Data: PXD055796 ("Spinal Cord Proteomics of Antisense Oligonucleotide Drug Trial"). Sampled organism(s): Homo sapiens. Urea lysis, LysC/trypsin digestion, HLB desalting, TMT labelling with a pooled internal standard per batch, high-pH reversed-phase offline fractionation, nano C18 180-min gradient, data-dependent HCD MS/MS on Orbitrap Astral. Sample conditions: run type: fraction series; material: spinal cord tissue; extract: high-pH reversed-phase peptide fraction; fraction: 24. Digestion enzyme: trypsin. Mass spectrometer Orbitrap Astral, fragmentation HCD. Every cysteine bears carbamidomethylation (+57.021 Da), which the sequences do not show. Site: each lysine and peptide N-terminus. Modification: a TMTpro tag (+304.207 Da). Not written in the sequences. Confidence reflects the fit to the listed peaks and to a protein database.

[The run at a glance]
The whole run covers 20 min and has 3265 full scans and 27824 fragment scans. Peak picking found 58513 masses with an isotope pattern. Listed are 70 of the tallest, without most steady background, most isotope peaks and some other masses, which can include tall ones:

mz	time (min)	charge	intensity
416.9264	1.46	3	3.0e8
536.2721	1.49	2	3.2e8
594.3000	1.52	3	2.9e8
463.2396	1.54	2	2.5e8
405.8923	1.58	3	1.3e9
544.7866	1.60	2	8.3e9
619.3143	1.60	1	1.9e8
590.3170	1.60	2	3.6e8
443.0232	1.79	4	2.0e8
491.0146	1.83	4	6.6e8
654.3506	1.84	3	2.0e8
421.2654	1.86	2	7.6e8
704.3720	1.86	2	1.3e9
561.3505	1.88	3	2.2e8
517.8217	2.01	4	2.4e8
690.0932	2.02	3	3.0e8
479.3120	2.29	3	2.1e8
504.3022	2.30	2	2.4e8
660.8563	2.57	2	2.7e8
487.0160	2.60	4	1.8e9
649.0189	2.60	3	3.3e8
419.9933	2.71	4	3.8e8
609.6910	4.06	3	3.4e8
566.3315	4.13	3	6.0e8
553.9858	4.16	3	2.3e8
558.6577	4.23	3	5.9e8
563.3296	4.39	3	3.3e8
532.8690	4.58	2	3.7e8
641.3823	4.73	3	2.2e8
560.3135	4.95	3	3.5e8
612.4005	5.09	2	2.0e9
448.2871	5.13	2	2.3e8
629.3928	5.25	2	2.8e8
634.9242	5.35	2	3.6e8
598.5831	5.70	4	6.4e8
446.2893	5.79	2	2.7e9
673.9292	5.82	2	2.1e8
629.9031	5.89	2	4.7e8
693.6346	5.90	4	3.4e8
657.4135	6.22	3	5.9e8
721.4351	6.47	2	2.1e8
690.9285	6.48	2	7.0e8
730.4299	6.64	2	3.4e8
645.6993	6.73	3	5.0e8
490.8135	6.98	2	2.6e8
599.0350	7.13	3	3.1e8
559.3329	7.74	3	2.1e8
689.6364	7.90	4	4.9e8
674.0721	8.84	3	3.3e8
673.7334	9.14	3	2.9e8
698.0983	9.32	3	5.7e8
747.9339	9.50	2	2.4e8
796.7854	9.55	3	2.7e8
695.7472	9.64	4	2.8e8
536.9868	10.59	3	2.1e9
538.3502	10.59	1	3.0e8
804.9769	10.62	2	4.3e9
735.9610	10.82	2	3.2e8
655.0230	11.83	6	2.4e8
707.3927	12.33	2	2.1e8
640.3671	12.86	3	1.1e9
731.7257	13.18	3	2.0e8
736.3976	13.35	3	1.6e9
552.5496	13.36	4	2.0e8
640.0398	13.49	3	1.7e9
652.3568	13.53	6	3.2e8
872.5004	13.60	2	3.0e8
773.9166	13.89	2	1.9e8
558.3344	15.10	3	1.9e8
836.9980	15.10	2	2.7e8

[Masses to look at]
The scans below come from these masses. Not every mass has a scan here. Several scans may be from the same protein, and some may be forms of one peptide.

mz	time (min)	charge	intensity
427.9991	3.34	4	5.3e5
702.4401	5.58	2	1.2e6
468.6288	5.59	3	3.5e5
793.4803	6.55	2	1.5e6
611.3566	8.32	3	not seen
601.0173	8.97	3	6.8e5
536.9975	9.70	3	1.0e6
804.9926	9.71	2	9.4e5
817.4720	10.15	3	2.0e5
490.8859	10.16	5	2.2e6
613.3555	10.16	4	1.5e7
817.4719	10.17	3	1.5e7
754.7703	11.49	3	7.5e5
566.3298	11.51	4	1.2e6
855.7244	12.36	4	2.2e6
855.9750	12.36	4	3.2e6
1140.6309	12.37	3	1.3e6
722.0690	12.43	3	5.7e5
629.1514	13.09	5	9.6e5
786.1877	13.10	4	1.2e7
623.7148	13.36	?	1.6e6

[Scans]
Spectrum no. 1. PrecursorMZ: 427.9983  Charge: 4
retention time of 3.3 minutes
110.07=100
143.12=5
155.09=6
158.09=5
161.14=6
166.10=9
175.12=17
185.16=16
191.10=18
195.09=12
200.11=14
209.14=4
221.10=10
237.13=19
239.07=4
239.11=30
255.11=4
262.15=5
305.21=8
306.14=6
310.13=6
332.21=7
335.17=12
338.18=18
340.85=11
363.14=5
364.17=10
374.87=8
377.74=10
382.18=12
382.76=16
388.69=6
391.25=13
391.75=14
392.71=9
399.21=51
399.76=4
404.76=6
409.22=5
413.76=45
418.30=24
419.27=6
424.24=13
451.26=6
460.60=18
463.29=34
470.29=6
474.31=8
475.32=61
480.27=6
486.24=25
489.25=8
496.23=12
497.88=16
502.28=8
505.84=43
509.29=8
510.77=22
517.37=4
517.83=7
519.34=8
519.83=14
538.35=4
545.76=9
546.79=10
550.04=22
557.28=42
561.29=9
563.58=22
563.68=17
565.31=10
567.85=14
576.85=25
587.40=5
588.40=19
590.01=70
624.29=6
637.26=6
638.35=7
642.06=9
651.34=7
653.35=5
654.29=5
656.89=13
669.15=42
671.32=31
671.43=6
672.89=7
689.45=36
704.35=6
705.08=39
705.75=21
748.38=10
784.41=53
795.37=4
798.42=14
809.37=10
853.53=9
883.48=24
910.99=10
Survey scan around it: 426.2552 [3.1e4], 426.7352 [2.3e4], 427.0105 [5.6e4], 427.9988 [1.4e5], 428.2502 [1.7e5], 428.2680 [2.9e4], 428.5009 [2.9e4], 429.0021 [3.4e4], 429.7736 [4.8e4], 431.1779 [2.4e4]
Marked peaks:
110.07,imm(H)
475.32,b2
784.41,y7
399.21,y3
413.76,b5++
557.28,y5
689.45,b4
463.29,b6++
671.32,y6
239.11,internal-TH
576.85,b8++
486.24,y4
883.48,y8
418.30,b1
510.77,y9++
237.13,internal-HV
588.40,b3
338.18,internal-THV
191.10,y3-H2O++
175.12,y1
519.83,b7++
200.11,y3++
567.85,b8-H2O++
382.18,y3-NH3
340.85,y9+++
221.10,internal-TH-H2O
392.71,y7++
561.29,y10++
305.21,tag ion
404.76,b5-H2O++
671.43,b4-H2O
451.26,internal-ITHV
409.22,internal-GITH
262.15,y2
158.09,y1-NH3
654.29,y6-NH3
209.14,internal-HV-CO
Leading candidate: LGITHVLNASHSR
Match confidence: firm
Next best: none
From: Dual specificity protein phosphatase 26 (DUSP26, Q9BV47)

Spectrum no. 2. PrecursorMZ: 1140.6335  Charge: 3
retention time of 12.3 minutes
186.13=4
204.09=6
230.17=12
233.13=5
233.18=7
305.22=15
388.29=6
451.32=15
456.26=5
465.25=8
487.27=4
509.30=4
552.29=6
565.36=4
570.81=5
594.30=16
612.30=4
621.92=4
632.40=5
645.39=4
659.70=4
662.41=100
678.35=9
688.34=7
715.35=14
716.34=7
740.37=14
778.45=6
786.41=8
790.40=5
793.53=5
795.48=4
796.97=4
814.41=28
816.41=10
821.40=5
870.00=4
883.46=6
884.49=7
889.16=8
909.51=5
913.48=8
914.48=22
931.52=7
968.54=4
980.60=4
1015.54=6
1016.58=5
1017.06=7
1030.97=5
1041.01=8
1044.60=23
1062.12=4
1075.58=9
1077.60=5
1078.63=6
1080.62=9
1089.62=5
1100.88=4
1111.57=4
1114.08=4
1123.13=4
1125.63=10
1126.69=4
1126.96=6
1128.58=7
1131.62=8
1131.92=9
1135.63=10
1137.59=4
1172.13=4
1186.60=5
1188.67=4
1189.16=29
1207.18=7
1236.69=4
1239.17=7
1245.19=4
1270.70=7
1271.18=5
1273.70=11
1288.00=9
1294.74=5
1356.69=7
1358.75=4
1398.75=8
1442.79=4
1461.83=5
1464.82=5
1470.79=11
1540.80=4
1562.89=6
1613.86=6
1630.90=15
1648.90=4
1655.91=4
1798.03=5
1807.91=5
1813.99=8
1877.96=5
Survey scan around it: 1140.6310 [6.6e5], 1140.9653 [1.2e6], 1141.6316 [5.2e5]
Marked peaks:
662.41,y3
814.41,b4
1044.60,y7
451.32,y1
715.35,b3
913.48,b5
786.41,a4
465.25,b1
1128.58,b7
1294.74,y19-H2O++
565.36,y2
645.39,y3-NH3
1245.19,y18-H2O++
1188.67,b16++
870.00,y10++
Leading candidate: CSYVVTNGLGINVFKDPVADPNK
Match confidence: good
Next best: none
From: Nicotinamide phosphoribosyltransferase (NAMPT, P43490)

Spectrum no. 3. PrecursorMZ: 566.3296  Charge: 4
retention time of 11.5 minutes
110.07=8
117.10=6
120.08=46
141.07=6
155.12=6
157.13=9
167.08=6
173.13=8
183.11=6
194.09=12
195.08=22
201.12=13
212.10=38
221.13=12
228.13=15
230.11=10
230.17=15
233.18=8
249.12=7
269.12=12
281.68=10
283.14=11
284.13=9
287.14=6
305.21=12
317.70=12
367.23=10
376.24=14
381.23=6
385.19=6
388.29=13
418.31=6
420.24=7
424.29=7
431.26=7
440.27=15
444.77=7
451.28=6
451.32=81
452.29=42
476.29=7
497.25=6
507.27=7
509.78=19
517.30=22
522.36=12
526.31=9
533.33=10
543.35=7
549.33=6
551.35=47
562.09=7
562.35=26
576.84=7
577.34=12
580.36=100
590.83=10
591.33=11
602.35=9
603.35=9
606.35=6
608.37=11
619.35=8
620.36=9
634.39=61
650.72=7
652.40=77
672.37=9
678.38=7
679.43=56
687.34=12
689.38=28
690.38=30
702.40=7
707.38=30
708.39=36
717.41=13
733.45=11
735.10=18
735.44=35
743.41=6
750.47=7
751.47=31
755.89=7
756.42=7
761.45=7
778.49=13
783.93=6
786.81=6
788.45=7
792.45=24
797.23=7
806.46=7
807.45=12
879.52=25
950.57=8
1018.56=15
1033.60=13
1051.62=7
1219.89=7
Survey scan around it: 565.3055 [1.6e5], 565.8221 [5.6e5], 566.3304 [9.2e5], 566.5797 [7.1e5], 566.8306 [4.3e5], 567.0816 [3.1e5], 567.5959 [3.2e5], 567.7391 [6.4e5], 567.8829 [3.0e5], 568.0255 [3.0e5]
Marked peaks:
580.36,y2
451.32,y1
652.40,b3
634.39,b3-H2O
679.43,y3
551.35,b2
120.08,imm(F)
452.29,b1
212.10,internal-TQ-H2O
751.47,b4
562.35,y2-H2O
879.52,b5
228.13,internal-VQ
1033.60,b7-H2O
778.49,y4
201.12,internal-VT
221.13,internal-TF-CO
305.21,tag ion
269.12,internal-GTQ-H2O
733.45,b4-H2O
281.68,y2-H2O++
230.11,internal-TQ
173.13,internal-VT-CO
950.57,b6
249.12,internal-TF
444.77,y5-H2O++
424.29,a1
1051.62,b7
756.42,y11++
183.11,internal-VT-H2O
606.35,y8++
287.14,internal-GTQ
Leading candidate: FVTVQATFGTQVVEK
Match confidence: firm
Next best: none
From: Complement C3 (C3, P01024)

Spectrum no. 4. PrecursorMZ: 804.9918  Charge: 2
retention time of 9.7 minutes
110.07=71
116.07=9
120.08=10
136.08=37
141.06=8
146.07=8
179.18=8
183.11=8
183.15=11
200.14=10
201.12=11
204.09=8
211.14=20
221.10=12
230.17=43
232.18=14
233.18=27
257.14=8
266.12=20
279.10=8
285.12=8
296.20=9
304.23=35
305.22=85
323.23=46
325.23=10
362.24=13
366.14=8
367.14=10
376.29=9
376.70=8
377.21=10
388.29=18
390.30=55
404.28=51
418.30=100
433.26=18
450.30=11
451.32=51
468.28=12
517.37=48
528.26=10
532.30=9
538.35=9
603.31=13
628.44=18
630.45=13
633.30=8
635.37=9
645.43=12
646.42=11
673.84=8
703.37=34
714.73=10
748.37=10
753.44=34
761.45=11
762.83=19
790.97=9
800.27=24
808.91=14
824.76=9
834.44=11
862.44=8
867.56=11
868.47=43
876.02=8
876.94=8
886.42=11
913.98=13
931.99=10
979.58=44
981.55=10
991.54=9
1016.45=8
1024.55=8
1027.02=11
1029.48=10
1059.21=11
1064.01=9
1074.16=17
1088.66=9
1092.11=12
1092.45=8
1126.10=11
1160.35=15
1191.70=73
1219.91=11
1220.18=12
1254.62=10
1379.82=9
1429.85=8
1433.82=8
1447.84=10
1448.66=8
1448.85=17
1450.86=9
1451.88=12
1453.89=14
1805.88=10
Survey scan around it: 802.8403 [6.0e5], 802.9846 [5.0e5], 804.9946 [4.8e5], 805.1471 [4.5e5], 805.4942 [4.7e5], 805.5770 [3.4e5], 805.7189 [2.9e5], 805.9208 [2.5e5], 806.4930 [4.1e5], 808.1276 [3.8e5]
Marked peaks:
418.30,b1
305.22,tag ion
1191.70,y8
390.30,a1
451.32,y1
868.47,y5
753.44,y4
628.44,b3
981.55,y6
538.35,y2
635.37,y3-NH3
Leading candidate: LPLLDTNSK
Match confidence: firm
Next best: none
From: Maestro heat-like repeat-containing protein family member 1 (MROH1, Q8NDA8)

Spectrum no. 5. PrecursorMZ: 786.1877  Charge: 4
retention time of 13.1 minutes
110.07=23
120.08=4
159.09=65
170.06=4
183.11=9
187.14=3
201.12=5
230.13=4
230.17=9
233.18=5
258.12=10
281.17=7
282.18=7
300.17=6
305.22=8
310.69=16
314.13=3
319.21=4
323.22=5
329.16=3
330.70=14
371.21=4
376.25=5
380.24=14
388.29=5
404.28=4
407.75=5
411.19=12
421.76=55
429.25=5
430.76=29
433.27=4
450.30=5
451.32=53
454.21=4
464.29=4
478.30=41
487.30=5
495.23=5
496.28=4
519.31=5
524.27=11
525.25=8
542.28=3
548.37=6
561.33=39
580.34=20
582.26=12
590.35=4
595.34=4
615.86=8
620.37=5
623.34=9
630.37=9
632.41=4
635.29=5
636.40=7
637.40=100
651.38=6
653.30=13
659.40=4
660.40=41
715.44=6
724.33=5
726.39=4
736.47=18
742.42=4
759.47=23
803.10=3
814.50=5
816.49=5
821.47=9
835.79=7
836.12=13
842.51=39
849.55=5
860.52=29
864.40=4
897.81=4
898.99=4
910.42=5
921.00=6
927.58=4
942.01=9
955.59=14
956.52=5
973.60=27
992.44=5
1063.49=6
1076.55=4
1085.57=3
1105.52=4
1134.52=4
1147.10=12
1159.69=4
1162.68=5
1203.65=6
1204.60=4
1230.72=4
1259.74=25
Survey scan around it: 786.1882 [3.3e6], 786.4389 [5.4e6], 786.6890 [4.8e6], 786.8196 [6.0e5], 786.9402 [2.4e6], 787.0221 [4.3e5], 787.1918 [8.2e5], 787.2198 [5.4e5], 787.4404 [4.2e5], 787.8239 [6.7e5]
Marked peaks:
637.40,y2
159.09,imm(W)
451.32,y1
660.40,b4
561.33,b3
842.51,b6-H2O
860.52,b6
973.60,b7
1259.74,y8
110.07,imm(H)
759.47,b5
736.47,y3
310.69,y2-NH3++
955.59,b7-H2O
1147.10,b21++
411.19,internal-PPTD
524.27,internal-PPTDL
258.12,internal-WA
623.34,internal-PPTDLV
183.11,internal-VT-H2O
942.01,b17++
630.37,y8++
305.22,tag ion
921.00,y15++
300.17,internal-IW
1203.65,b22++
620.37,y2-NH3
376.25,b1
201.12,internal-VT
849.55,y4
1162.68,y7
956.52,y16++
1159.69,b8
1230.72,b9
632.41,a4
433.27,b2
1076.55,y18-NH3++
319.21,y2++
230.13,internal-WA-CO
742.42,y10++
314.13,internal-PTD
329.16,internal-WAA
Leading candidate: AGQVVTIWAAGAGATHSPPTDLVWK
Match confidence: firm
Next best: none
From: Prelamin-A/C (LMNA, P02545)

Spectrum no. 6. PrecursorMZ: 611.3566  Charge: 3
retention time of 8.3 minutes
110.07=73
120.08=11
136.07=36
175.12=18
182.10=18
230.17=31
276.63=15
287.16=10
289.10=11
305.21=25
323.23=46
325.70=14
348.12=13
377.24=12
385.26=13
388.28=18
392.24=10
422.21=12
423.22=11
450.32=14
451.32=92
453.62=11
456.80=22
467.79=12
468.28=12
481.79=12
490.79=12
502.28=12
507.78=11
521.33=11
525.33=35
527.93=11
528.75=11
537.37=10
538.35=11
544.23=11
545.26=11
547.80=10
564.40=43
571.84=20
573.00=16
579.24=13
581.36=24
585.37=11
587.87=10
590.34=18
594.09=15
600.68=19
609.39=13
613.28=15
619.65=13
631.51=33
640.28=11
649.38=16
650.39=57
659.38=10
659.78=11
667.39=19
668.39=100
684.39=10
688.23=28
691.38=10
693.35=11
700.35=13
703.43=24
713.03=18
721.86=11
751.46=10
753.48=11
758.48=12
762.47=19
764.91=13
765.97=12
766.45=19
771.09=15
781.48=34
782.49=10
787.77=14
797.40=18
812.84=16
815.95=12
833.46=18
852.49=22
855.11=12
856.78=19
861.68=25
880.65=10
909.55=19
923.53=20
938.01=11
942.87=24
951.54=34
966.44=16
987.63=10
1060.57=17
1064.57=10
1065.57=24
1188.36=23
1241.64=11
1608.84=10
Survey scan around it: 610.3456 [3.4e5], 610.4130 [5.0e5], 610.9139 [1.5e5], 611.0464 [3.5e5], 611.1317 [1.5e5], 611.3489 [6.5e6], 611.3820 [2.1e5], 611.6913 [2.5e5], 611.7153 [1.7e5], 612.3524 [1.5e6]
Marked peaks:
668.39,b3
451.32,y1
650.39,b3-H2O
564.40,y2
136.07,imm(Y)
781.48,b4
305.21,tag ion
581.36,b2
852.49,y4
923.53,y5
468.28,b1
753.48,a4
Leading candidate: YLSIQACQIK
Match confidence: firm
Next best: none
From: Leucine-rich repeat and calponin homology domain-containing protein 1 (LRCH1, Q9Y2L9)

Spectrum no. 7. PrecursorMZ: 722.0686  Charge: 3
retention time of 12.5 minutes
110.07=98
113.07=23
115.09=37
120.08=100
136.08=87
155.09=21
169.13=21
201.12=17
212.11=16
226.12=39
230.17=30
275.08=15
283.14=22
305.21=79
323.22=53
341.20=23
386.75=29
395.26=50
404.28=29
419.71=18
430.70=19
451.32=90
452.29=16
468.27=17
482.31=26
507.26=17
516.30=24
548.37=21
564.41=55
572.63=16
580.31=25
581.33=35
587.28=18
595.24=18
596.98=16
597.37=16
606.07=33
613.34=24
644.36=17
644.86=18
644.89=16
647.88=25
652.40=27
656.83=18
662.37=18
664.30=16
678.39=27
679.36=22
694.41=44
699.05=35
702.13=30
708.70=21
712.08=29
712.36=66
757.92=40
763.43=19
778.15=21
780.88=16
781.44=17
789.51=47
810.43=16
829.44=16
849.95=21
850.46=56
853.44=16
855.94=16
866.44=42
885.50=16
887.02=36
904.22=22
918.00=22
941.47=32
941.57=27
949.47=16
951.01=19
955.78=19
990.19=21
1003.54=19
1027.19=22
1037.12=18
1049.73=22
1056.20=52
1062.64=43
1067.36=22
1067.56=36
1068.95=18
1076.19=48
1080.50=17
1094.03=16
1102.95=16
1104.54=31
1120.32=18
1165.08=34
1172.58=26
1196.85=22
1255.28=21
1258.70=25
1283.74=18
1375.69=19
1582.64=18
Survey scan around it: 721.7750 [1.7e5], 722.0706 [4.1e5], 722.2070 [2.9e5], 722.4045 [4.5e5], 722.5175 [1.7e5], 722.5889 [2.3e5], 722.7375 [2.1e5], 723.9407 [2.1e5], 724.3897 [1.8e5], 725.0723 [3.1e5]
Marked peaks:
120.08,imm(F)
451.32,y1
136.08,imm(Y)
305.21,tag ion
564.41,y2
395.26,y4++
789.51,y4
694.41,b3
581.33,b2
941.47,b5
1104.54,b6
386.75,y4-NH3++
1375.69,b9
763.43,b4-H2O
781.44,b4
452.29,b1
Leading candidate: FELSCYSLAPQIK
Match confidence: firm
Next best: none
From: Argininosuccinate synthase (ASS1, P00966)

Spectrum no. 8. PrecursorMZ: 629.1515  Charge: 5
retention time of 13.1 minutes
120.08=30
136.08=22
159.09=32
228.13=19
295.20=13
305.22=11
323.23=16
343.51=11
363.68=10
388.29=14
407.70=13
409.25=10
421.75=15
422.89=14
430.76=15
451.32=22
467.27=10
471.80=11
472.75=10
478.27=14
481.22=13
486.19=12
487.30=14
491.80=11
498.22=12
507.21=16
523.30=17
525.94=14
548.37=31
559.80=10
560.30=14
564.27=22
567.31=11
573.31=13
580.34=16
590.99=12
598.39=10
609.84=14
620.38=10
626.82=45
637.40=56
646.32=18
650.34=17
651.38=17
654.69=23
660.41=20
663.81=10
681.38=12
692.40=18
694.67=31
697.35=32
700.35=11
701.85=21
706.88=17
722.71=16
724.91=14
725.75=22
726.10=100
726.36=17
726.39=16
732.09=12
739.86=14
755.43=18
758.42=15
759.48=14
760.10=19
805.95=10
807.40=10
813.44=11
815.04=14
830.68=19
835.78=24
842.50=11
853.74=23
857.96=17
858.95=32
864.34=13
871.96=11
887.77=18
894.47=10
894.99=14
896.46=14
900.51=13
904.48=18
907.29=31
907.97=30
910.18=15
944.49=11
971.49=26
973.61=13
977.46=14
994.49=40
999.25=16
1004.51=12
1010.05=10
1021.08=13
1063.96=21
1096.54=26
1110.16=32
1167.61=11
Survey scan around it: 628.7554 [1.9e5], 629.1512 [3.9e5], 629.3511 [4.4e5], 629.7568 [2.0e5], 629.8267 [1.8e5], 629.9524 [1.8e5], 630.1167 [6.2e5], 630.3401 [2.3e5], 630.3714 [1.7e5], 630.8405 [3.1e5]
Same neutral mass as scan 5, in a different charge state and at about the same time. The peaks in common include scan 5's b4, b5, b7, y1 and y2.
Marked peaks:
637.40,y2
159.09,imm(W)
451.32,y1
660.41,b4
759.48,b5
973.61,b7
842.50,b6-H2O
305.22,tag ion
620.38,y2-NH3
Leading candidate: AGQVVTIWAAGAGATHSPPTDLVWK
Match confidence: tentative
Next best: none
From: Prelamin-A/C (LMNA, P02545), if the peptide is right

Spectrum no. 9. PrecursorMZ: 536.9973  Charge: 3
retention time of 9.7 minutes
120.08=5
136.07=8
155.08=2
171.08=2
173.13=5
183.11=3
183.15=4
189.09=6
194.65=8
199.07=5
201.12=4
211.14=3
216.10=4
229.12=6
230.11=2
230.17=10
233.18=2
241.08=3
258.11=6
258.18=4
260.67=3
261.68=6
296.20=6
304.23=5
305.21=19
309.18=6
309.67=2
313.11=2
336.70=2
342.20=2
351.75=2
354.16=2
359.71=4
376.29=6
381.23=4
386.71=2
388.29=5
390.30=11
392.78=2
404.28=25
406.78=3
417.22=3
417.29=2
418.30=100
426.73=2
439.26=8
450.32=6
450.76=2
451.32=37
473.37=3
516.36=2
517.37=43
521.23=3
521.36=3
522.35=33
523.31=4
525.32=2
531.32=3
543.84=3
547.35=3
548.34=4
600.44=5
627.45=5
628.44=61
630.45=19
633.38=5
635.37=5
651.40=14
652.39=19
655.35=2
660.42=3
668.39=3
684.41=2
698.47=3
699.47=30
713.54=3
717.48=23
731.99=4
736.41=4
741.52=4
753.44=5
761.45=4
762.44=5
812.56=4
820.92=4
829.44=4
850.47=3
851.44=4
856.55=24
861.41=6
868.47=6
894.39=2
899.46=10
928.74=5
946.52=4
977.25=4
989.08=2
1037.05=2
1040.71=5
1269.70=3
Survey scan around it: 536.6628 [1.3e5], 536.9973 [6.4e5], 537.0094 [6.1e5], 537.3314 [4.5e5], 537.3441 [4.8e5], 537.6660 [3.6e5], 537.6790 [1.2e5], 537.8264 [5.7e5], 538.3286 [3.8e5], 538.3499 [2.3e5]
Same neutral mass as scan 4, in a different charge state and at about the same time. The peaks in common include that scan's b1, b3, y1, y4 and y5.
Marked peaks:
418.30,b1
628.44,b3
451.32,y1
856.55,b5
305.21,tag ion
652.39,y3
390.30,a1
439.26,internal-PLLD
868.47,y5
753.44,y4
635.37,y3-NH3
600.44,a3
851.44,y5-NH3
736.41,y4-NH3
741.52,b4
260.67,y2-H2O++
531.32,prec-NH3+++
850.47,y5-H2O
342.20,internal-LLD
Leading candidate: LPLLDTNSK
Match confidence: firm
Next best: none
From: Maestro heat-like repeat-containing protein family member 1 (MROH1, Q8NDA8)

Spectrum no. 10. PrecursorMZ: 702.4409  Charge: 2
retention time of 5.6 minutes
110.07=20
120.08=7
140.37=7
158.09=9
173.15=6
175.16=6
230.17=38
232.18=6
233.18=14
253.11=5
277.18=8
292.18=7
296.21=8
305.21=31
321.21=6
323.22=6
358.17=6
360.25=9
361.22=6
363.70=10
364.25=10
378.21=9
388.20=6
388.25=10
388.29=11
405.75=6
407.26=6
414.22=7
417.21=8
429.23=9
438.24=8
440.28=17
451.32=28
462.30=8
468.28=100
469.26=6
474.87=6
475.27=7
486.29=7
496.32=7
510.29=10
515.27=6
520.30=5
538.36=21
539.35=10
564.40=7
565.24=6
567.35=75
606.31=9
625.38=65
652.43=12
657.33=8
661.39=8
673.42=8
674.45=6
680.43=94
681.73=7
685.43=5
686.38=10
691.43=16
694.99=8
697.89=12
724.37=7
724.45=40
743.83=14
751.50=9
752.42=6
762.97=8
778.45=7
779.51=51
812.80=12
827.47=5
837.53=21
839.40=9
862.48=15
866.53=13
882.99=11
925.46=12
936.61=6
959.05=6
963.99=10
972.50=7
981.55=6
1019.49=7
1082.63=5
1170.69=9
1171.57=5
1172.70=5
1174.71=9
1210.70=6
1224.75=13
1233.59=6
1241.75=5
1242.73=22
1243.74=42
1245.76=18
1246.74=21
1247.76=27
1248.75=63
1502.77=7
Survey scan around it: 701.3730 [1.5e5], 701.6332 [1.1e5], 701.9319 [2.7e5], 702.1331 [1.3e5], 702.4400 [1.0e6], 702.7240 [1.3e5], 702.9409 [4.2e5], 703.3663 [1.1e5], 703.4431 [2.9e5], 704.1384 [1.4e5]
Marked peaks:
468.28,b1
680.43,b3
567.35,b2
625.38,y3
779.51,b4
724.45,y4
305.21,tag ion
451.32,y1
538.36,y2
837.53,y5
440.28,a1
866.53,b5
652.43,a3
539.35,a2
751.50,a4
936.61,y6
Leading candidate: YVIVSSK
Match confidence: firm
Next best: none
From: Rho-associated protein kinase 2 (ROCK2, O75116)

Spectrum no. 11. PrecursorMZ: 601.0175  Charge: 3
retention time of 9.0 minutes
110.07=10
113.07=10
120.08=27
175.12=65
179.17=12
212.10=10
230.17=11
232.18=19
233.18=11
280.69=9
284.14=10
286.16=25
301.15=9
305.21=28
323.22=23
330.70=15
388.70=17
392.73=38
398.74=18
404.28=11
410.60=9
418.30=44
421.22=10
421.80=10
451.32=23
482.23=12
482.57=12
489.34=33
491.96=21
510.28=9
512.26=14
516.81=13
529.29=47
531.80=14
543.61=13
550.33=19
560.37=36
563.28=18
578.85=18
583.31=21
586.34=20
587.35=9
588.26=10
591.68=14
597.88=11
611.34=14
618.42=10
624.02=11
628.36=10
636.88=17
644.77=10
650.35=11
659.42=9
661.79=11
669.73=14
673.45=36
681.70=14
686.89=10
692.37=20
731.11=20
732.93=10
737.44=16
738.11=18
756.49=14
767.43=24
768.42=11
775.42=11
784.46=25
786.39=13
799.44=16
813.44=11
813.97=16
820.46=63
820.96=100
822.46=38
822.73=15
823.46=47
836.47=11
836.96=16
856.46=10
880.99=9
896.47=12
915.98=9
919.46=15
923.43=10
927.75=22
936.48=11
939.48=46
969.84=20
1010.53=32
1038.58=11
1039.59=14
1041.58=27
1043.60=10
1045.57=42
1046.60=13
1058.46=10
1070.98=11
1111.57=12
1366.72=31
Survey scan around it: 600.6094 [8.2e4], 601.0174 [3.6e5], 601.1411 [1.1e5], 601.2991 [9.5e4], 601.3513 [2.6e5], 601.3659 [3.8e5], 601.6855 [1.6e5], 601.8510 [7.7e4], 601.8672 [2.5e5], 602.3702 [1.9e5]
Marked peaks:
175.12,y1
529.29,y4
939.48,y8-NH3
418.30,b1
392.73,y6++
673.45,b4
560.37,b3
489.34,b2
1010.53,y9-NH3
1366.72,y13-NH3
305.21,tag ion
784.46,y6
767.43,y6-NH3
692.37,y13++
578.85,b9-NH3++
636.88,b10++
813.97,b13++
756.49,b5-H2O
611.34,y5-NH3
512.26,y4-NH3
1111.57,y10-NH3
628.36,y5
587.35,b9++
Leading candidate: LAALTAGDRVPWAR
Match confidence: firm
Next best: none
From: Carnitine O-palmitoyltransferase 1, liver isoform (CPT1A, P50416)

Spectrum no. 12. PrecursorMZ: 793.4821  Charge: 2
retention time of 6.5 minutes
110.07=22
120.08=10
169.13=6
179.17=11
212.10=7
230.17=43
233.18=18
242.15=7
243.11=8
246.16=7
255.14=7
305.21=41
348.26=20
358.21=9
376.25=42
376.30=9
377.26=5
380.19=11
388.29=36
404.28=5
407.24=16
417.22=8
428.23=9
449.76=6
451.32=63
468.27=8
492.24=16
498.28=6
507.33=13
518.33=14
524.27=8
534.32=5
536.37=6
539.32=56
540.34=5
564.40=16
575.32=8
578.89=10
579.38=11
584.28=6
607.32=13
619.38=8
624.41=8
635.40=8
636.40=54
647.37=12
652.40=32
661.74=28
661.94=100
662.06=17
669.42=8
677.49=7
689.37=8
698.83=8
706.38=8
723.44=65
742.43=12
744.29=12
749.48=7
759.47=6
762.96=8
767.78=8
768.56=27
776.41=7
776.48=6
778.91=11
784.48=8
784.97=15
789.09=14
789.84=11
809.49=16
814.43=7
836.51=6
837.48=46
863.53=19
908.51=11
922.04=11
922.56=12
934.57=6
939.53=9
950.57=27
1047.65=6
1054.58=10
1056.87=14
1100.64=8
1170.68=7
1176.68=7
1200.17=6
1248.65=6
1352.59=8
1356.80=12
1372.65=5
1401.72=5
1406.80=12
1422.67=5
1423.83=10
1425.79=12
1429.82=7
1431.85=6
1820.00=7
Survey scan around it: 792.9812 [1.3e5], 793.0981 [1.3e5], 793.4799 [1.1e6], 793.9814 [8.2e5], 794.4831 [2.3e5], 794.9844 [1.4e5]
Marked peaks:
723.44,b4
451.32,y1
539.32,b2
636.40,y3
837.48,b5
376.25,b1
305.21,tag ion
652.40,b3
950.57,b6
348.26,a1
863.53,y5
809.49,a5
784.97,prec-NH3++
922.56,a6
579.38,y2
619.38,y3-NH3
624.41,a3
784.48,prec-H2O++
749.48,y4
934.57,y6
1047.65,y7
Leading candidate: AYLANIGQK
Match confidence: firm
Next best: none
From: Argininosuccinate synthase (ASS1, P00966)

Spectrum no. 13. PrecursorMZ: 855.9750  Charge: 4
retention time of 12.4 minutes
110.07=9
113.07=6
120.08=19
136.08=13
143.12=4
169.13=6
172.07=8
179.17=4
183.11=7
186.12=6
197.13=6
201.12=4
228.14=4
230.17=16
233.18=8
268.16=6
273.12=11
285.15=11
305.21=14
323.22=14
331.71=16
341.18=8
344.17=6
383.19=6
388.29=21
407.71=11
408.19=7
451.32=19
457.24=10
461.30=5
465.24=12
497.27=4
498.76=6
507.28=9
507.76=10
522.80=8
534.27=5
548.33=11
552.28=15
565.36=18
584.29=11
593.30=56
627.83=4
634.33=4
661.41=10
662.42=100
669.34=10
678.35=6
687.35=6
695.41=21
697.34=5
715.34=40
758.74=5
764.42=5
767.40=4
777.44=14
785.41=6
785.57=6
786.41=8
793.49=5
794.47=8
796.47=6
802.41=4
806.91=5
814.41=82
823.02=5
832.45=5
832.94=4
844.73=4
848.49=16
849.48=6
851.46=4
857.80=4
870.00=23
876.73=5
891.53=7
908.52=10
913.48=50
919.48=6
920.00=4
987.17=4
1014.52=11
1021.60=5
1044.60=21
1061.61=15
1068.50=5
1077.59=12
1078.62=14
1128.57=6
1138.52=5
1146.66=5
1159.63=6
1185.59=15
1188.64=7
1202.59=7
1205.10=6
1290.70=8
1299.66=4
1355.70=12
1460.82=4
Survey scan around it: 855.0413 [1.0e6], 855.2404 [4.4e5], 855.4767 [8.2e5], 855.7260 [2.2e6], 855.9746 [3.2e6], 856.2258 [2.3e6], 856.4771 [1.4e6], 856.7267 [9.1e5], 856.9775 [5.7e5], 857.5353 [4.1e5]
Marked peaks:
662.42,y3
814.41,b4
913.48,b5
715.34,b3
870.00,y10++
695.41,internal-FKD
1044.60,y7
451.32,y1
120.08,imm(F)
565.36,y2
331.71,y3++
848.49,y5
552.28,b2
1061.61,y14++
1185.59,b8
777.44,y4
305.21,tag ion
136.08,imm(Y)
1355.70,b10
465.24,b1
548.33,y2-NH3
285.15,internal-NGL
273.12,internal-TNG
1014.52,b6
794.47,internal-VFKD
172.07,internal-NG
786.41,a4
522.80,y7++
183.11,internal-VT-H2O
1188.64,b16++
383.19,internal-DPVA
796.47,y9++
197.13,internal-PV
687.35,a3
268.16,internal-PVA
1128.57,b7
169.13,internal-PV-CO
1159.63,y8
534.27,b2-H2O
1146.66,y16++
201.12,internal-VT
851.46,prec-NH3++++
228.14,internal-IN
Leading candidate: CSYVVTNGLGINVFKDPVADPNK at M+1
Match confidence: firm
Next best: none
From: Nicotinamide phosphoribosyltransferase (NAMPT, P43490)

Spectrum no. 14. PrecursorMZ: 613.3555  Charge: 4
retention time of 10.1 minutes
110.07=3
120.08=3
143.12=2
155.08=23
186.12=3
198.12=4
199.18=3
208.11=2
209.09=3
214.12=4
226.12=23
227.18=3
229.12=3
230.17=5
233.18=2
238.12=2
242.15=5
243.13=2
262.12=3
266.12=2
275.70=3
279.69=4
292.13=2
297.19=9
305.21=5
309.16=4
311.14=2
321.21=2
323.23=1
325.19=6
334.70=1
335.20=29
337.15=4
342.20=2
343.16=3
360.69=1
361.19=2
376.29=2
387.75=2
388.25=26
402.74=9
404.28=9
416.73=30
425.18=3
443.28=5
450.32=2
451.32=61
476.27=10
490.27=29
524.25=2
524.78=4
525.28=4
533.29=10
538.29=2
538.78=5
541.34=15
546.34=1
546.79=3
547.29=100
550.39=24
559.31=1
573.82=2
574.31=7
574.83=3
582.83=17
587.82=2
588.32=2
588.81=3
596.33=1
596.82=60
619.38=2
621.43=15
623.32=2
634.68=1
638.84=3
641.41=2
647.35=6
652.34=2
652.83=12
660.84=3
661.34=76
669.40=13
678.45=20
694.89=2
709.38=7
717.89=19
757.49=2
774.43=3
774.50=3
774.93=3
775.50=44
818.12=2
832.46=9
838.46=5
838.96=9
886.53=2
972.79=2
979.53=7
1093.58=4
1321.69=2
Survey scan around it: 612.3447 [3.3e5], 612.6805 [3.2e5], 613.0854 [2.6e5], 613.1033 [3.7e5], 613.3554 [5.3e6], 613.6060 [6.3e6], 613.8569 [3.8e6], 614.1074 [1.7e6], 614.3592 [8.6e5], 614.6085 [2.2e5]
Marked peaks:
547.29,b6++
661.34,b8++
451.32,y1
596.82,b7++
775.50,y5
416.73,b4++
490.27,b5++
335.20,b3++
388.25,y5++
550.39,y2
226.12,internal-QP
155.08,internal-PG
678.45,y4
717.89,b9++
541.34,b2
621.43,y3
669.40,b3
652.83,b8-NH3++
832.46,b4
404.28,b1
979.53,b5
709.38,b9-NH3++
325.19,internal-PGAV
305.21,tag ion
538.78,b6-NH3++
838.46,b11++
242.15,internal-IQ
198.12,internal-QP-CO
214.12,internal-NV
1093.58,b6
120.08,imm(F)
186.12,internal-NV-CO
199.18,internal-LI-CO
262.12,internal-FN
229.12,internal-VE
110.07,imm(H)
227.18,internal-LI
774.93,b10++ isotope
275.70,y2++
425.18,internal-YFN
343.16,internal-NVE
774.43,b10++
243.13,internal-EL
886.53,y6-NH3
376.29,a1
361.19,internal-FNV
588.32,b7-NH3++
538.29,b6-H2O++
524.25,internal-YFNV
587.82,b7-H2O++
342.20,internal-VEL
1321.69,b8
652.34,b8-H2O++
311.14,internal-YF
641.41,a3
292.13,internal-QY
Leading candidate: VHQYFNVELIQPGAVK
Match confidence: firm
Next best: none
From: Complement C3 (C3, P01024)

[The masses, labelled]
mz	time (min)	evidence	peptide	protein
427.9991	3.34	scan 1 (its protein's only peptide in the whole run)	LGITHVLNASHSR	DUSP26 (rests on one peptide)
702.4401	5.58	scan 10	YVIVSSK	ROCK2
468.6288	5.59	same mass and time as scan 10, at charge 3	YVIVSSK	ROCK2
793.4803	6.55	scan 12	AYLANIGQK	ASS1
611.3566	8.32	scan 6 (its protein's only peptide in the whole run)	YLSIQACQIK	LRCH1 (rests on one peptide)
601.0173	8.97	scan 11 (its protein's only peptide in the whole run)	LAALTAGDRVPWAR	CPT1A (rests on one peptide)
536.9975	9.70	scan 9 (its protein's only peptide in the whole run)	LPLLDTNSK	MROH1 (rests on one peptide)
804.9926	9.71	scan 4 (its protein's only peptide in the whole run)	LPLLDTNSK	MROH1 (rests on one peptide)
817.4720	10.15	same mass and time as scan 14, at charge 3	VHQYFNVELIQPGAVK	C3
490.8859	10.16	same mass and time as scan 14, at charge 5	VHQYFNVELIQPGAVK	C3
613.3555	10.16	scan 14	VHQYFNVELIQPGAVK	C3
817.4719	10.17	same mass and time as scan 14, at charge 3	VHQYFNVELIQPGAVK	C3
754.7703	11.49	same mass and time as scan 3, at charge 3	FVTVQATFGTQVVEK	C3
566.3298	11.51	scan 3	FVTVQATFGTQVVEK	C3
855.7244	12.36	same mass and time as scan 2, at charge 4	CSYVVTNGLGINVFKDPVADPNK	NAMPT
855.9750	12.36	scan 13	CSYVVTNGLGINVFKDPVADPNK at M+1	NAMPT
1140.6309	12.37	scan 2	CSYVVTNGLGINVFKDPVADPNK	NAMPT
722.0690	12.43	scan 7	FELSCYSLAPQIK	ASS1
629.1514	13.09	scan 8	AGQVVTIWAAGAGATHSPPTDLVWK (uncertain)	LMNA, if the peptide is right
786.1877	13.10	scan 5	AGQVVTIWAAGAGATHSPPTDLVWK	LMNA
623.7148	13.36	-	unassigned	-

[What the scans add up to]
- Scans 3 and 14: 2 peptides of Complement C3 (C3, P01024). These scans cover residues 105-119 and 1463-1478 of its 1663 residues.
- Scans 7 and 12: 2 peptides of Argininosuccinate synthase (ASS1, P00966). These scans cover residues 33-41 and 128-140 of its 412 residues.